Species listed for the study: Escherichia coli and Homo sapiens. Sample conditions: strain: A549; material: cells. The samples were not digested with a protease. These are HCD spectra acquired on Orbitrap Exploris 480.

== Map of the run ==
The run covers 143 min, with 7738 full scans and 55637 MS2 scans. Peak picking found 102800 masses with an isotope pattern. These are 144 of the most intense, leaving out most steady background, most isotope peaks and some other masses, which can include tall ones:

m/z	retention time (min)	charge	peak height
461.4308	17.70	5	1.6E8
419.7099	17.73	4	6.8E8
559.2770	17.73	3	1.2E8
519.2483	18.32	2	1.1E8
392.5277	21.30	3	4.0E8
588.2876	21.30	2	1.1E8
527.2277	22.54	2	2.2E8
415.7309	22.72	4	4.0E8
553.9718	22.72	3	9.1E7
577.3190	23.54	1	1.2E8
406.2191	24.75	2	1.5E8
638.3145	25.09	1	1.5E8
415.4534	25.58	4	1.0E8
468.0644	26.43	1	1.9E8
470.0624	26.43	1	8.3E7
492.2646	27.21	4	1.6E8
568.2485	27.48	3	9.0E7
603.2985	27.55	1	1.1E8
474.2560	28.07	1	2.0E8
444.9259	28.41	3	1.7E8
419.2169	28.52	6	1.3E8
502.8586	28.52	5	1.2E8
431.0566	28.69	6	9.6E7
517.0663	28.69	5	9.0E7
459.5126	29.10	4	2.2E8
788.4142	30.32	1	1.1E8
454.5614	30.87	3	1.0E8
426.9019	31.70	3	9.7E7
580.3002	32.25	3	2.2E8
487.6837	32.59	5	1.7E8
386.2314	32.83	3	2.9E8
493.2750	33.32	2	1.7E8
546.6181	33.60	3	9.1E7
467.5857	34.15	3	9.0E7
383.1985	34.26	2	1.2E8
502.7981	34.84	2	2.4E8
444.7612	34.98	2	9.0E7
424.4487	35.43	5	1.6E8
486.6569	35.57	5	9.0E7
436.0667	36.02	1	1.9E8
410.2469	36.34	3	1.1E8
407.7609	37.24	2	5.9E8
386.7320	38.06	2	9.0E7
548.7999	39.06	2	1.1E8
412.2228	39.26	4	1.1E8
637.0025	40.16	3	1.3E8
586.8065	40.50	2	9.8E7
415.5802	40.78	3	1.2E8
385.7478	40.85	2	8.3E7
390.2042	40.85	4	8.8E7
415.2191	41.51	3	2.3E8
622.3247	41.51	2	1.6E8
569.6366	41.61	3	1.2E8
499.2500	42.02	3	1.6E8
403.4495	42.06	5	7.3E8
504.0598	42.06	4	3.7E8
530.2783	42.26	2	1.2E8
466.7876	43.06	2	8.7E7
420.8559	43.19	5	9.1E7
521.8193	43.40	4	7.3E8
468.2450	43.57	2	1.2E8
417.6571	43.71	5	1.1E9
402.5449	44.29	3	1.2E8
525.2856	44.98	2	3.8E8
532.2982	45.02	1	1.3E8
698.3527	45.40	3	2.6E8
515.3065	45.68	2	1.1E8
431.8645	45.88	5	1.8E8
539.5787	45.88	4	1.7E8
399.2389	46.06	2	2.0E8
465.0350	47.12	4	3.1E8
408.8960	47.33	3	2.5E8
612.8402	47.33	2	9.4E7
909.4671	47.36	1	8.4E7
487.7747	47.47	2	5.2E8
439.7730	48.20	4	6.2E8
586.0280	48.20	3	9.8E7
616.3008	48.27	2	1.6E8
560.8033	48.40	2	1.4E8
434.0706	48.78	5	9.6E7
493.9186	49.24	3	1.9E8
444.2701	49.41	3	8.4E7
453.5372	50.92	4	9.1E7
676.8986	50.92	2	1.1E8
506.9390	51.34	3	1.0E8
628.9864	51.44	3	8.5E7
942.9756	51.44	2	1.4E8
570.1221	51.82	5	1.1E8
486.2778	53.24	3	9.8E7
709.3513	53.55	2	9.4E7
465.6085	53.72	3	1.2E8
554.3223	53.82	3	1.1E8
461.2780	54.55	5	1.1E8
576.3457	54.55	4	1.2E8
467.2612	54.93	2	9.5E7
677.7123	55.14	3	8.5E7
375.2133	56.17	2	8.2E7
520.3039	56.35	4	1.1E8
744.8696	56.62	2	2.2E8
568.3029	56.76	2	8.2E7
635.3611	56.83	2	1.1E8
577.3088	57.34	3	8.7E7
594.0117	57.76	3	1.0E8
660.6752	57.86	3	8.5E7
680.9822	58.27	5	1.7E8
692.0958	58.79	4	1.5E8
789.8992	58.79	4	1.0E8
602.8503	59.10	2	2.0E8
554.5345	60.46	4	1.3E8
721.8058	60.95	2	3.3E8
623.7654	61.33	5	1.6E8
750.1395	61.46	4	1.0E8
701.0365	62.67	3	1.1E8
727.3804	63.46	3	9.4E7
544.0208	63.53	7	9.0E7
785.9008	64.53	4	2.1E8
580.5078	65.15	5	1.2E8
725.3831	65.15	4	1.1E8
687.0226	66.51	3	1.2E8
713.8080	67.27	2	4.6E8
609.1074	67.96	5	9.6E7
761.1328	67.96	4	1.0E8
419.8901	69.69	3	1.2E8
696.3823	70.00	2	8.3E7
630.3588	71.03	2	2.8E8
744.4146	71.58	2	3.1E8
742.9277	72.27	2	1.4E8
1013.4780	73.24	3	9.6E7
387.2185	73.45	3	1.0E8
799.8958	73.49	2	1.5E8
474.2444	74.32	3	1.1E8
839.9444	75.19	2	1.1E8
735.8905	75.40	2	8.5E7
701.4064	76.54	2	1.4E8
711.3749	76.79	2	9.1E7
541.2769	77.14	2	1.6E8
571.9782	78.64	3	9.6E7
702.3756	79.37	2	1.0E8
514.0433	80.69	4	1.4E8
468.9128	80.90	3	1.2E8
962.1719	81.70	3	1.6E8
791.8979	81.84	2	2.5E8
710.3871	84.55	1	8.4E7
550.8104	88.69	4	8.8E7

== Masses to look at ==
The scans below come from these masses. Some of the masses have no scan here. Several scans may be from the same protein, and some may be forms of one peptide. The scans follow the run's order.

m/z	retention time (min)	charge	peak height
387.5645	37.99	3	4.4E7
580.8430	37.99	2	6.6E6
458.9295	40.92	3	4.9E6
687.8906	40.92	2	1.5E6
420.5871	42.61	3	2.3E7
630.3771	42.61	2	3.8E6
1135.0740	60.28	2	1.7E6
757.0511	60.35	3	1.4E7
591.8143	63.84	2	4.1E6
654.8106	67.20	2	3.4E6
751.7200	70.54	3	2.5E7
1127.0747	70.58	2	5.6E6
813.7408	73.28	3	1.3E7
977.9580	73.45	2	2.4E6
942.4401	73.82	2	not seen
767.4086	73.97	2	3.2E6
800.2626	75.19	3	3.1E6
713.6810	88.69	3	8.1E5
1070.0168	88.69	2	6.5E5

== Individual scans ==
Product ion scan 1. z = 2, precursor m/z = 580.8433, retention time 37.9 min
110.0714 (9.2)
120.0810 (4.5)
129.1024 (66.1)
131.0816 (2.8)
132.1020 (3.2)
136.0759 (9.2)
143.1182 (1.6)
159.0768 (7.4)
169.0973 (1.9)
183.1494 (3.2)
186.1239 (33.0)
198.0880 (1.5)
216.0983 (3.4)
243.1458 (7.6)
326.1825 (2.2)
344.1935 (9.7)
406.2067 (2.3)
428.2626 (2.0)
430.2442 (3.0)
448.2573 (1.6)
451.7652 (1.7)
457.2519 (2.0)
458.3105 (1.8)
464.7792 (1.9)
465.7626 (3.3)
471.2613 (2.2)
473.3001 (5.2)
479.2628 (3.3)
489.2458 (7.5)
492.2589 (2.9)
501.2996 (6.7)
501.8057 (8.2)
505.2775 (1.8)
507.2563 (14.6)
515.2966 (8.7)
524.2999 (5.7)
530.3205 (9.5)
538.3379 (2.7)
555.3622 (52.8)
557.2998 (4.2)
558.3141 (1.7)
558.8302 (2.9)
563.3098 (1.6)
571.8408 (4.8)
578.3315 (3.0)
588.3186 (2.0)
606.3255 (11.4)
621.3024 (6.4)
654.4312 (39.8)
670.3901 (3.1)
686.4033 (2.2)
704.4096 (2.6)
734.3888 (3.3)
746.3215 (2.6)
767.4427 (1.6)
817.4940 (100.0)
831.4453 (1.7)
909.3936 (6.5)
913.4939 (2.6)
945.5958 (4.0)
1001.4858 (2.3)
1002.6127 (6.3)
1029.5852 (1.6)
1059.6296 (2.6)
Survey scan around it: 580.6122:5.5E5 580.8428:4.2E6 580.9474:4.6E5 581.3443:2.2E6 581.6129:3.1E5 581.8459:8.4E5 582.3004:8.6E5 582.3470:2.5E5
Shortlist:
#1 TGGKYVPRAVL (confidence 99%)
Fragment matches: 817.4940 is y7 | 555.3622 is y5 | 654.4312 is y6 | 186.1239 is int GK | 507.2563 is b5 | 606.3255 is b6 | 344.1935 is b4 | 530.3205 is y10^2+ | 136.0759 is immonium Y | 515.2966 is b10^2+ | 501.8057 is y9^2+ | 243.1458 is int GGK | 489.2458 is b5-H2O | 159.0768 is b2 | 1002.6127 is y9 | 473.3001 is y8^2+ | 571.8408 is parent-H2O^2+ | 945.5958 is y8 | 216.0983 is b3 | 479.2628 is a5 | 465.7626 is b9^2+ | 132.1020 is y1 | 430.2442 is b8^2+ | 578.3315 is a6 | 131.0816 is a2 | 538.3379 is y5-NH3 | 1059.6296 is y10 | 913.4939 is b9-NH3 | 406.2067 is int GGKY | 326.1825 is b4-H2O | 588.3186 is b6-H2O | 457.2519 is b9-NH3^2+ | 458.3105 is y4 | 1029.5852 is b10 | 448.2573 is int GKYV | 198.0880 is b3-H2O
Further peaks fit a co-eluting peptide: SGETAKGDYPLEAVRM(+15.99)/3 at m/z 580.61, with 492.2589 is y4 | 621.3024 is y5 | 734.3888 is y6 | 831.4453 is y7 | 909.3936 is b9

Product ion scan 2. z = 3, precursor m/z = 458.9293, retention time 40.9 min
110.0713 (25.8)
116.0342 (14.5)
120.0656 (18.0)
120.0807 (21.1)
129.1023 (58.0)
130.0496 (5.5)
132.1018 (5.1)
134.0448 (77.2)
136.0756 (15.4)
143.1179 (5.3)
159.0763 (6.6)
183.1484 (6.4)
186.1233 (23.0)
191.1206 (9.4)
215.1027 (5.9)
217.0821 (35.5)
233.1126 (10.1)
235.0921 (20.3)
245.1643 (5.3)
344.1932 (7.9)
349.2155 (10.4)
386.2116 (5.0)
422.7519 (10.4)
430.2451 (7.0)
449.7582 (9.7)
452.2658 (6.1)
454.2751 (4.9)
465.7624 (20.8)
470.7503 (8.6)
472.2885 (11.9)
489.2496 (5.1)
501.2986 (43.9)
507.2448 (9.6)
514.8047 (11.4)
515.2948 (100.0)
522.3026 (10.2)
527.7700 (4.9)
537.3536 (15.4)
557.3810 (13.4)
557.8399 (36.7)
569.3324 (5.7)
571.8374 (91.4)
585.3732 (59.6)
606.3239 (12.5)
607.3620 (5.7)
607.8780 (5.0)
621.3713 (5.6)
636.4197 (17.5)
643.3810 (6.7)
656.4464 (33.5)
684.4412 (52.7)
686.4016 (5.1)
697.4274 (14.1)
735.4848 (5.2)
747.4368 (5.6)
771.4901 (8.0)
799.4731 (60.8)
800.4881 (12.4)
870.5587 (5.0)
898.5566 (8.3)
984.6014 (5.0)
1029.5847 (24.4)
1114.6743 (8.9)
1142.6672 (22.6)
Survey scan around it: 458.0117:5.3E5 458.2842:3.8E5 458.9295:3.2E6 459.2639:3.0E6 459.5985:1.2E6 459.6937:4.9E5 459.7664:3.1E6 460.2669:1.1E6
Relative to scan 1, the neutral mass is about 214.09 Da heavier. The peaks in common include that scan's b2, b4, b6, b8^2+, b9^2+, b10 and b10^2+.
Shortlist:
#1 TGGKYVPRAVLVD (confidence 99%)
Fragment matches: 515.2948 is b10^2+ | 571.8374 is b11^2+ | 134.0448 is y1 | 1029.5847 is b10 | 1142.6672 is b11 | 465.7624 is b9^2+ | 636.4197 is int PRAVLV | 537.3536 is int PRAVL | 136.0756 is immonium Y | 116.0342 is y1-H2O | 606.3239 is b6 | 233.1126 is y2 | 1114.6743 is a11 | 344.1932 is b4 | 430.2451 is b8^2+ | 159.0763 is b2 | 215.1027 is y2-H2O | 621.3713 is b12^2+ | 489.2496 is b5-H2O

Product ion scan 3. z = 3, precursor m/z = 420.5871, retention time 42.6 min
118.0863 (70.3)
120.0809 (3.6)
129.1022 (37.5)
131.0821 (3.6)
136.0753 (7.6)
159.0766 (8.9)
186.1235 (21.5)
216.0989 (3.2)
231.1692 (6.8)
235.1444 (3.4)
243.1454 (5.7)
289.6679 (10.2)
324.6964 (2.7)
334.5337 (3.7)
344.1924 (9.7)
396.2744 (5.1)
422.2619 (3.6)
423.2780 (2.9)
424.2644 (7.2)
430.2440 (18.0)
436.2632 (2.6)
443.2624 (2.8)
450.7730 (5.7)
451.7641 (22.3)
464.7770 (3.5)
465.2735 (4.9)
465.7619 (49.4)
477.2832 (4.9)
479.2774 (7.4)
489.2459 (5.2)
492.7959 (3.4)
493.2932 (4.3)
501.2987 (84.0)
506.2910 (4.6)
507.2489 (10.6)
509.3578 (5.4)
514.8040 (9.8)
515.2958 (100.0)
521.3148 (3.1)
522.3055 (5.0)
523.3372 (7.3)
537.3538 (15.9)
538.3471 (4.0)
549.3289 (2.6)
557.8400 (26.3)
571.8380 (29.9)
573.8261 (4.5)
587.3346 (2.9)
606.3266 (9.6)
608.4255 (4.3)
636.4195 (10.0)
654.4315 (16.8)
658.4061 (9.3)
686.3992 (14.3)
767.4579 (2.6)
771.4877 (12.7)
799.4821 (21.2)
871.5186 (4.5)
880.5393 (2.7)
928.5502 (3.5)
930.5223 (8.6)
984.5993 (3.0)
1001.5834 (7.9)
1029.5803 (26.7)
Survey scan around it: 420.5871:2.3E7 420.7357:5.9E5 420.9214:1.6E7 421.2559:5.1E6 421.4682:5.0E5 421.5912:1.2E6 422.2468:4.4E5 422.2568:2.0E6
Relative to scan 1, this peptide measures about 99.07 Da heavier. Recurring here: scan 1's b3, b4, b5, b6, b8^2+, b9^2+, b10 and b10^2+. Moved by the same mass: that scan's y1 to 231.1692 (y2 here), y5 to 654.4315 (y6 here).
Shortlist:
#1 TGGKYVPRAVLV (confidence 99%)
Fragment matches: 515.2958 is b10^2+ | 118.0863 is y1 | 465.7619 is b9^2+ | 571.8380 is b11^2+ | 1029.5803 is b10 | 186.1235 is int GK | 430.2440 is b8^2+ | 654.4315 is y6 | 537.3538 is int PRAVL | 507.2489 is b5 | 344.1924 is b4 | 606.3266 is b6 | 159.0766 is b2 | 930.5223 is b9 | 1001.5834 is a10 | 136.0753 is immonium Y | 424.2644 is int VPRA | 231.1692 is y2 | 243.1454 is int GGK | 489.2459 is b5-H2O | 506.2910 is b10-H2O^2+ | 131.0821 is a2 | 216.0989 is b3

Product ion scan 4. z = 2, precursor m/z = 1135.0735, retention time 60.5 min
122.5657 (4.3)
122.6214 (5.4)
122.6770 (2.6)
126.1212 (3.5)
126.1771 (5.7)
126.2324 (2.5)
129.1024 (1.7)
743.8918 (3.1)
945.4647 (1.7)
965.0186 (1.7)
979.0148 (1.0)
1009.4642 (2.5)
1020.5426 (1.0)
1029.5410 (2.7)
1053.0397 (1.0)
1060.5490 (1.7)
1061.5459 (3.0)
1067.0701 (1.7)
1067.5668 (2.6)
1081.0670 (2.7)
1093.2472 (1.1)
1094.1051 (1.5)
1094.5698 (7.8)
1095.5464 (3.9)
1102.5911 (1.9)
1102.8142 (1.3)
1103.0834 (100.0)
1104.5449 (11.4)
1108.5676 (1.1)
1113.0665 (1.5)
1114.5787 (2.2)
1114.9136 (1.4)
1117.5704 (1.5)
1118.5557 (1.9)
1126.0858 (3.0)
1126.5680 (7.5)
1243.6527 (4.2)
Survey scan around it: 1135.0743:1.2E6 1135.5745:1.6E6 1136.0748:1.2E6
Shortlist:
#1 RGSQQYRALTVPELTQQM(+15.99)F (confidence 60%)
Fragment matches: 1126.5680 is parent-NH3^2+ | 1243.6527 is b11-NH3 | 743.8918 is b13^2+ | 1126.0858 is parent-H2O^2+ | 1009.4642 is y8 | 1060.5490 is b9 | 945.4647 is y8-CH4SO | 979.0148 is b17^2+

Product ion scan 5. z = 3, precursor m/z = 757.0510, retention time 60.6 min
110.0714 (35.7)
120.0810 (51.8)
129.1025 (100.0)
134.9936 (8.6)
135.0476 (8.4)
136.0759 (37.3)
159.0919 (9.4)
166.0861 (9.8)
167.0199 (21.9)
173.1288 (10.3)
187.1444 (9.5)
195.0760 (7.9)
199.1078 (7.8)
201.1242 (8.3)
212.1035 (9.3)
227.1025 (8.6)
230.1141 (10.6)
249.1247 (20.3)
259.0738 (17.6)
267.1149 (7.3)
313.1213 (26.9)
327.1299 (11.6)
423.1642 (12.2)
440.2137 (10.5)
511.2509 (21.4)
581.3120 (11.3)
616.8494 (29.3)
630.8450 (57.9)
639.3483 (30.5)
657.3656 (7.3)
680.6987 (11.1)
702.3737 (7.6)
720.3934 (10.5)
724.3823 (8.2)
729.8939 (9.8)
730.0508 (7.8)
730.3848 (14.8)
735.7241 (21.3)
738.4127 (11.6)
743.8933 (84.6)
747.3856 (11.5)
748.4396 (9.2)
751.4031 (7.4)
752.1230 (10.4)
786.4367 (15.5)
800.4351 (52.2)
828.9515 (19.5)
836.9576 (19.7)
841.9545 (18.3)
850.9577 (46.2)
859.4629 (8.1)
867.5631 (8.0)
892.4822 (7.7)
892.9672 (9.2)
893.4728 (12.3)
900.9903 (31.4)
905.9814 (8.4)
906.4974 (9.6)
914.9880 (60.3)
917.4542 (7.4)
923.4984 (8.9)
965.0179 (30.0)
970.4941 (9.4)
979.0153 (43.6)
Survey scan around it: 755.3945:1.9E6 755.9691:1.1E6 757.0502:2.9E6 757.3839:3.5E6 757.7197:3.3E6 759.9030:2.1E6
Shortlist:
#1 RGSQQYRALTVPELTQQM(+15.99)F (confidence 90%)
Fragment matches: 743.8933 is b13^2+ | 914.9880 is b16^2+ | 630.8450 is b11^2+ | 800.4351 is b14^2+ | 120.0810 is immonium F | 850.9577 is b15^2+ | 979.0153 is b17^2+ | 136.0759 is immonium Y | 313.1213 is y2 | 735.7241 is parent-CH4SO^3+ | 249.1247 is y2-CH4SO | 841.9545 is b15-H2O^2+ | 581.3120 is b10^2+ | 230.1141 is int TQ | 173.1288 is int TV-CO | 166.0861 is y1 | 212.1035 is int TQ-H2O | 227.1025 is int PE | 905.9814 is b16-H2O^2+ | 201.1242 is int TV | 199.1078 is int PE-CO

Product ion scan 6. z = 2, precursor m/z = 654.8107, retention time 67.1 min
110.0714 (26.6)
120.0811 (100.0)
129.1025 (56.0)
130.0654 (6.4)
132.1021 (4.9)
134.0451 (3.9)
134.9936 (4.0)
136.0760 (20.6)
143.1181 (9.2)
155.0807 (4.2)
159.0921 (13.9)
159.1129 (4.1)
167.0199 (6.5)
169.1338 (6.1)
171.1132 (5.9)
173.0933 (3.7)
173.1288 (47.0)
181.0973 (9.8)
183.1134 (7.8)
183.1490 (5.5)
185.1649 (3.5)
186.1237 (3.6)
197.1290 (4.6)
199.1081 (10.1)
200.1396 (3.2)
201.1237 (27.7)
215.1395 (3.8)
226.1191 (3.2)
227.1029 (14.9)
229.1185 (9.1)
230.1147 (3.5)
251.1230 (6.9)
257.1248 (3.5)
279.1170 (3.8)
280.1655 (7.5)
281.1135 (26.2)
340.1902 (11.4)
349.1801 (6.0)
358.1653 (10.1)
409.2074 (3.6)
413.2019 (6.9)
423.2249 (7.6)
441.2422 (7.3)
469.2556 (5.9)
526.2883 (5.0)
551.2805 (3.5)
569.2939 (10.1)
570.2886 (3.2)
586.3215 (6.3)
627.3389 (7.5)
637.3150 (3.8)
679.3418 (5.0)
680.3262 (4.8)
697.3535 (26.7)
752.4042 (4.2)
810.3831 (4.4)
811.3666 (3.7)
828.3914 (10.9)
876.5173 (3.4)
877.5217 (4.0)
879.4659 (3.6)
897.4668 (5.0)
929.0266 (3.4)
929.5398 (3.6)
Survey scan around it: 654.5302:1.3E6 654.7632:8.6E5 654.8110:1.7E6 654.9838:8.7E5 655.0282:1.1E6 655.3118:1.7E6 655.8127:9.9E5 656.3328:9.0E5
Shortlist:
#1 TVPELTQQMFD (confidence 65%)
Fragment matches: 120.0811 is immonium F | 173.1288 is a2 | 201.1237 is b2 | 697.3535 is int PELTQQ | 281.1135 is y2 | 569.2939 is int PELTQ | 183.1134 is b2-H2O | 280.1655 is b3-H2O | 897.4668 is b8 | 134.0451 is y1 | 409.2074 is b4-H2O | 879.4659 is b8-H2O

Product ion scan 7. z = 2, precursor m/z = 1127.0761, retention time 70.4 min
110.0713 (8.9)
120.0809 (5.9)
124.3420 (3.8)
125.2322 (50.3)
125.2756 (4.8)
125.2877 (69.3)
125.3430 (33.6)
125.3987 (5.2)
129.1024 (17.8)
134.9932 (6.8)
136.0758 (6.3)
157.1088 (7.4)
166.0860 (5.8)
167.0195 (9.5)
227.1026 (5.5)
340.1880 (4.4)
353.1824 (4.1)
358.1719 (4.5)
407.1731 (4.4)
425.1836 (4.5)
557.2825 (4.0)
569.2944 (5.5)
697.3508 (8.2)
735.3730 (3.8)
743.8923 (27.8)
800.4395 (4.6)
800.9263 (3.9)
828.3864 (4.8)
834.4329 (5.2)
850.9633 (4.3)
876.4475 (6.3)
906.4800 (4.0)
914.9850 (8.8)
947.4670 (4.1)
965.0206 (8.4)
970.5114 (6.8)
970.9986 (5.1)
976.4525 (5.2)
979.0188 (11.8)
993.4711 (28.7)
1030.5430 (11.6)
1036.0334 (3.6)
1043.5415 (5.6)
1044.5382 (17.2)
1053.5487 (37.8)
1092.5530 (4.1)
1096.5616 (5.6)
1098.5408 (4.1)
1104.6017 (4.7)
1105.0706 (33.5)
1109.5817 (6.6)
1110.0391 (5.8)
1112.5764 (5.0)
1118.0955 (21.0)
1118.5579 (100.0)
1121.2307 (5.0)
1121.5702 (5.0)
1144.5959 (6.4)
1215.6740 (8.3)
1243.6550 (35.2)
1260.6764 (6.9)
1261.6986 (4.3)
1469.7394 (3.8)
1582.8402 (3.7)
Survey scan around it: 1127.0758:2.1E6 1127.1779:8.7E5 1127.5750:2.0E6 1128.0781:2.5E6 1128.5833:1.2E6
Against scan 5, the neutral mass is about 15.99 Da lighter. The peaks in common include that scan's b13^2+, b14^2+, b15^2+, b16^2+, b17^2+ and y1.
Shortlist:
#1 RGSQQYRALTVPELTQQMF (confidence 99%)
Fragment matches: 1118.5579 is parent-NH3^2+ | 1243.6550 is b11-NH3 | 993.4711 is y8 | 743.8923 is b13^2+ | 1044.5382 is b18^2+ | 979.0188 is b17^2+ | 914.9850 is b16^2+ | 697.3508 is int PELTQQ | 1260.6764 is b11 | 970.5114 is b17-NH3^2+ | 1144.5959 is b10-NH3 | 136.0758 is immonium Y | 876.4475 is b7 | 120.0809 is immonium F | 166.0860 is y1 | 1043.5415 is b9-NH3 | 227.1026 is int PE | 569.2944 is int PELTQ | 976.4525 is y8-NH3 | 800.4395 is b14^2+ | 358.1719 is int TQQ | 425.1836 is y3 | 407.1731 is y3-H2O | 340.1880 is int PEL | 850.9633 is b15^2+ | 947.4670 is b8 | 1092.5530 is y9 | 906.4800 is b16-NH3^2+ | 557.2825 is b5 | 1469.7394 is b13-NH3 | 735.3730 is b13-NH3^2+ | 1582.8402 is b14-NH3 | 1036.0334 is b18-NH3^2+

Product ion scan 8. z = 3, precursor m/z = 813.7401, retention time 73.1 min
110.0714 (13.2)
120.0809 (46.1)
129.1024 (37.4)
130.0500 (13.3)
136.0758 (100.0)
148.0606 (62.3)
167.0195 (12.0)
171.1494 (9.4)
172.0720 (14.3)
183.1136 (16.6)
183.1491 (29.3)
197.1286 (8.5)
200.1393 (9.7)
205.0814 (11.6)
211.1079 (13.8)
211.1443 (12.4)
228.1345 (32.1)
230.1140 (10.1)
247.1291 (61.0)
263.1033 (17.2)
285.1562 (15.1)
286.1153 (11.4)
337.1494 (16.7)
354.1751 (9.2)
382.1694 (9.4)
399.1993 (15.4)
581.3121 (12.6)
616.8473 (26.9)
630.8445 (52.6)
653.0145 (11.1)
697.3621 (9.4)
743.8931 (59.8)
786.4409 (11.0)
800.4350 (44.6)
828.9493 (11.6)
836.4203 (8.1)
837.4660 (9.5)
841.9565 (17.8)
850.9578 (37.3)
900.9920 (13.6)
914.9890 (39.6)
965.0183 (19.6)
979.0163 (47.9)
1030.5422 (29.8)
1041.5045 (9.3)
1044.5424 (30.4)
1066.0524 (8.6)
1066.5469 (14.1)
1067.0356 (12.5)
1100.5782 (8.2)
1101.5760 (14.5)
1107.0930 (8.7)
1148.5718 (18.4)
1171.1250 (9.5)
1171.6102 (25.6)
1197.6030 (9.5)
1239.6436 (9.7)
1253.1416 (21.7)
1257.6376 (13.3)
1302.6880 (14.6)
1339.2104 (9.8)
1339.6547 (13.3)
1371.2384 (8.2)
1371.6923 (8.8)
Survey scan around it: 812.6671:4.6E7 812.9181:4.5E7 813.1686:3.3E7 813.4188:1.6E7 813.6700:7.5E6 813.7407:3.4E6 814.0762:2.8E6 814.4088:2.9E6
Against scan 7, the neutral mass is about 186.06 Da heavier. The peaks in common include scan 7's b13^2+, b14^2+, b15^2+, b16^2+, b17^2+ and b18^2+.
Shortlist:
#1 RGSQQYRALTVPELTQQMFDA (confidence 90%)
Fragment matches: 136.0758 is immonium Y | 743.8931 is b13^2+ | 630.8445 is b11^2+ | 979.0163 is b17^2+ | 120.0809 is immonium F | 800.4350 is b14^2+ | 914.9890 is b16^2+ | 850.9578 is b15^2+ | 1044.5424 is b18^2+ | 841.9565 is b15-H2O^2+ | 581.3121 is b10^2+ | 205.0814 is y2

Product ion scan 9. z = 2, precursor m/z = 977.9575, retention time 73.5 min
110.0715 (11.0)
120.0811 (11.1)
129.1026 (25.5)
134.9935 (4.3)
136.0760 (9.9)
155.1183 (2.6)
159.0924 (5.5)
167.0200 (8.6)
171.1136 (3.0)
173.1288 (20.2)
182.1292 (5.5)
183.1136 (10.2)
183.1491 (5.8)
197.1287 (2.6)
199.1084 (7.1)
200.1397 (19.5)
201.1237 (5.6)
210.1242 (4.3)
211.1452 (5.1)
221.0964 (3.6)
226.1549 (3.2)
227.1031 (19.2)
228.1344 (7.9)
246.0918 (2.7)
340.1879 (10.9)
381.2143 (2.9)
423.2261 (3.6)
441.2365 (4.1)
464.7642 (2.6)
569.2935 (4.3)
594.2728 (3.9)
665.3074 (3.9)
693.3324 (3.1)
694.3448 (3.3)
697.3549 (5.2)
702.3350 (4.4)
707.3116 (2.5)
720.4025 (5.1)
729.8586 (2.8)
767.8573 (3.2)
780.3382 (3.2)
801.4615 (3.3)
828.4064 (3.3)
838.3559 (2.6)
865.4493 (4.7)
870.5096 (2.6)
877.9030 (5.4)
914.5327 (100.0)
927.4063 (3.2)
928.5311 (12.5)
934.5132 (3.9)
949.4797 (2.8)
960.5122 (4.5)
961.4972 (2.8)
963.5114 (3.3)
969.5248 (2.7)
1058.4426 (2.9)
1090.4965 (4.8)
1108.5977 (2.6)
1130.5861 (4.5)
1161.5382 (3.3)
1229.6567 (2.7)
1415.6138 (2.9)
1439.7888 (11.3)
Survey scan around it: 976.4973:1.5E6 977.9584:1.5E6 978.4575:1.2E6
Shortlist:
#1 TVPELTQQMFDAKNMMA (confidence 99%)
Fragment matches: 173.1288 is a2 | 120.0811 is immonium F | 183.1136 is b2-H2O | 201.1237 is b2 | 877.9030 is y15^2+ | 665.3074 is y6 | 594.2728 is y5 | 221.0964 is y2 | 927.4063 is y8 | 780.3382 is y7 | 1415.6138 is y12 | 1058.4426 is y9

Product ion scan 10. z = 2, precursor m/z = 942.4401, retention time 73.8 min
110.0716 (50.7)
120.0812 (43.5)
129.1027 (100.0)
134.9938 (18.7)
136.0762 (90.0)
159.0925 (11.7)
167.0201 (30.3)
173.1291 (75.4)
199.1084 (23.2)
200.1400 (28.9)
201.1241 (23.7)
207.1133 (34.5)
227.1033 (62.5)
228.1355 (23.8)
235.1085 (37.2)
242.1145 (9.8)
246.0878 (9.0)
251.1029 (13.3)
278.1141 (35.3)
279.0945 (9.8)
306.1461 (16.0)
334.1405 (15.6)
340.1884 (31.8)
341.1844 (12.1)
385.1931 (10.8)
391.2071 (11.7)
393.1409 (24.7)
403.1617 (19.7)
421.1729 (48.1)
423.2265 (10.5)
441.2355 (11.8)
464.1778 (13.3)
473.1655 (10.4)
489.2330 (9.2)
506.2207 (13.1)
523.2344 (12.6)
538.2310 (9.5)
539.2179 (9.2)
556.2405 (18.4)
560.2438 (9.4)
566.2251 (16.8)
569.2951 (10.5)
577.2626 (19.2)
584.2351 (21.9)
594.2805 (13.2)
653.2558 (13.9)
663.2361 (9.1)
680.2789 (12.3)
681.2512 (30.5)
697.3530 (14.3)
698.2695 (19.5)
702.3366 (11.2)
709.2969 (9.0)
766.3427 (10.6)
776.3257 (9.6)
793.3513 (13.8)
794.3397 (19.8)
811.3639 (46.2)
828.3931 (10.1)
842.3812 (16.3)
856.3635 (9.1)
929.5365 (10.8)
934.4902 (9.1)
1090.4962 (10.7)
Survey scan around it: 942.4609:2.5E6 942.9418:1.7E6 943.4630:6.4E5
Against scan 9, the neutral mass is about 71.03 Da lighter. The peaks in common include scan 9's b2. Moved by the same mass, divided by the ion's charge: that scan's y5 to 523.2344 (y4 here), y6 to 594.2805 (y5 here), y7 to 709.2969 (y6 here), y8 to 856.3635 (y7 here), y15^2+ to 842.3812 (y14^2+ here).
Shortlist:
#1 TVPELTQQMFDAKNMM (confidence 90%)
Fragment matches: 173.1291 is a2 | 120.0812 is immonium F | 201.1241 is b2 | 842.3812 is y14^2+ | 594.2805 is y5 | 523.2344 is y4 | 856.3635 is y7 | 709.2969 is y6

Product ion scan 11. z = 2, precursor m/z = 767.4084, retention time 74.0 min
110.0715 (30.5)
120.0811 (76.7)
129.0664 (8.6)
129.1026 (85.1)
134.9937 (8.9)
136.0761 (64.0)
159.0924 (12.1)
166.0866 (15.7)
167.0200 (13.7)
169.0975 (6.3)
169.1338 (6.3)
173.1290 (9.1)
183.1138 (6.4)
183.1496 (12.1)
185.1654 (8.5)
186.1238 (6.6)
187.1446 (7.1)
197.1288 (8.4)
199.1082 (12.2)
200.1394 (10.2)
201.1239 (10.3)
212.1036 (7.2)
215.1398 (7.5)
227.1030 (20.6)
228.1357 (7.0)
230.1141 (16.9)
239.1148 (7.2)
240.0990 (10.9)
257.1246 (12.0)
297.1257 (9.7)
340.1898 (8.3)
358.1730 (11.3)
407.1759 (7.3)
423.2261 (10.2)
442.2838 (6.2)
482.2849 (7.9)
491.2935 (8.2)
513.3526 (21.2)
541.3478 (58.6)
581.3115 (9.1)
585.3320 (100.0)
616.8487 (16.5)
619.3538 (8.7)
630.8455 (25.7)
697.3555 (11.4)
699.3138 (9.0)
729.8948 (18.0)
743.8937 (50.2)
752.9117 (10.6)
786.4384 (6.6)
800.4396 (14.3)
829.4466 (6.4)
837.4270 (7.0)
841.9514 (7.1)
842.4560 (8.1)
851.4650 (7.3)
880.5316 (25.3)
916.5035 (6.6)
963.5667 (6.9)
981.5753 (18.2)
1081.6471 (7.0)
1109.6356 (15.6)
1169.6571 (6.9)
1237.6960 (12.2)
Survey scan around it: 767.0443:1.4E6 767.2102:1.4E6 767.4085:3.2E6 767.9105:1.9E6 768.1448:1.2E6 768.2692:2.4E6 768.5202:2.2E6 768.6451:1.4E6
Against scan 7, this peptide measures about 719.34 Da lighter. The peaks in common include that scan's y1. Shifted by that mass, divided by the ion's charge: that scan's b11 to 541.3478 (b5 here), b15^2+ to 491.2935 (b9^2+ here), b17^2+ to 619.3538 (b11^2+ here).
Shortlist:
#1 RALTVPELTQQMF (confidence 99%)
Fragment matches: 120.0811 is immonium F | 541.3478 is b5 | 880.5316 is b8 | 513.3526 is a5 | 981.5753 is b9 | 166.0866 is y1 | 1109.6356 is b10 | 1237.6960 is b11 | 697.3555 is int PELTQQ | 358.1730 is int TQQ | 297.1257 is y2 | 619.3538 is b11^2+ | 340.1898 is int PEL | 491.2935 is b9^2+ | 482.2849 is b9-H2O^2+ | 407.1759 is y3-H2O | 1081.6471 is a10 | 963.5667 is b9-H2O | 442.2838 is b4

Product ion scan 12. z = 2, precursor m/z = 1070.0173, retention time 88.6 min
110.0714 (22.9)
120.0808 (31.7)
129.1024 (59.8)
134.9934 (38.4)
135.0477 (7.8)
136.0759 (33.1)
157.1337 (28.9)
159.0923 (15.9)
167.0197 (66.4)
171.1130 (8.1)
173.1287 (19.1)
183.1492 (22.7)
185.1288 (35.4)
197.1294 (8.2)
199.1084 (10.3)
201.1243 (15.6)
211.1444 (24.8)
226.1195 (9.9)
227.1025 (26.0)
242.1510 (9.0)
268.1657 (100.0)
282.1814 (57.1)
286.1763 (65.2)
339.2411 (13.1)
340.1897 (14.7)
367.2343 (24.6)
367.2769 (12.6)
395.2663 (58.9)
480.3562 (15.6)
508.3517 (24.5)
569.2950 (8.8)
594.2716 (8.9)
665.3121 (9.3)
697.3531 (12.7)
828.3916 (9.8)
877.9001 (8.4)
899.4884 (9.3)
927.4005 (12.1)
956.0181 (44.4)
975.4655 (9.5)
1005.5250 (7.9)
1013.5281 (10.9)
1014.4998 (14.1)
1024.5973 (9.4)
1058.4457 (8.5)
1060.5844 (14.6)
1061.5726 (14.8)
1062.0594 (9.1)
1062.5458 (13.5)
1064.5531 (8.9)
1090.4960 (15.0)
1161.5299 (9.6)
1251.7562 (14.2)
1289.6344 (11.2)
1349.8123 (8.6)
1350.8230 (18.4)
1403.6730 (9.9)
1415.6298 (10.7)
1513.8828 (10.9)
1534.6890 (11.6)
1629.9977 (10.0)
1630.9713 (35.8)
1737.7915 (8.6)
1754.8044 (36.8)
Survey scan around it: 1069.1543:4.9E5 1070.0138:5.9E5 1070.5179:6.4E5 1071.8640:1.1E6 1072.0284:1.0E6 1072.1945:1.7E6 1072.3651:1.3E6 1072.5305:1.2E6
Compared with scan 9, this peptide measures about 184.12 Da heavier. The peaks in common include that scan's y5, y6, y8, y9, y12 and y15^2+.
Shortlist:
#1 ALTVPELTQQMFDAKNMMA (confidence 90%)
Fragment matches: 268.1657 is b3-H2O | 286.1763 is b3 | 1754.8044 is y15 | 185.1288 is b2 | 120.0808 is immonium F | 157.1337 is a2 | 367.2343 is b4-H2O | 340.1897 is int PEL | 697.3531 is int PELTQQ | 927.4005 is y8 | 1415.6298 is y12 | 665.3121 is y6 | 1064.5531 is b10-NH3 | 594.2716 is y5 | 569.2950 is int PELTQ | 1058.4457 is y9 | 877.9001 is y15^2+

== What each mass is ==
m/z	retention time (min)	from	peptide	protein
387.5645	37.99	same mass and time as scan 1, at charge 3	TGGKYVPRAVL	TUBB4B
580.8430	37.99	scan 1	TGGKYVPRAVL	TUBB4B
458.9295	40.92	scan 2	TGGKYVPRAVLVD	TUBB4B
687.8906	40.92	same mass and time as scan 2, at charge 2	TGGKYVPRAVLVD	TUBB4B
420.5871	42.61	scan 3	TGGKYVPRAVLV	TUBB4B
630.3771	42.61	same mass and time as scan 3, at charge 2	TGGKYVPRAVLV	TUBB4B
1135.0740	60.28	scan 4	RGSQQYRALTVPELTQQM(+15.99)F (uncertain)	TUBB4B (or a close relative), if the peptide is right
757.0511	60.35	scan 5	RGSQQYRALTVPELTQQM(+15.99)F	TUBB4B (or a close relative)
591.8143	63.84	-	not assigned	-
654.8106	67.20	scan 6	TVPELTQQMFD (uncertain)	TUBB4B (or a close relative), if the peptide is right
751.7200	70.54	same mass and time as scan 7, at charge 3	RGSQQYRALTVPELTQQMF	TUBB4B (or a close relative)
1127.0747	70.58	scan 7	RGSQQYRALTVPELTQQMF	TUBB4B (or a close relative)
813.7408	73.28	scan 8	RGSQQYRALTVPELTQQMFDA	TUBB4B (or a close relative)
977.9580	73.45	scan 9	TVPELTQQMFDAKNMMA	TUBB4B (or a close relative)
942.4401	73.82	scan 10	TVPELTQQMFDAKNMM	TUBB4B (or a close relative)
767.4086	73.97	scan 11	RALTVPELTQQMF	TUBB4B (or a close relative)
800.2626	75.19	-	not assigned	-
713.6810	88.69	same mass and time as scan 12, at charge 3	ALTVPELTQQMFDAKNMMA	TUBB4B (or a close relative)
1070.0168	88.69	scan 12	ALTVPELTQQMFDAKNMMA	TUBB4B (or a close relative)

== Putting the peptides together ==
- Scans 1, 2, 3, 5, 7, 8, 9, 10, 11 and 12: 9 peptides of Tubulin beta-4B chain (TUBB4B, P68371). These scans cover residues 55-67 and 276-301 of its 445 residues. 6 of the peptides could also come from a close relative. Scans 4 and 6 may belong here too.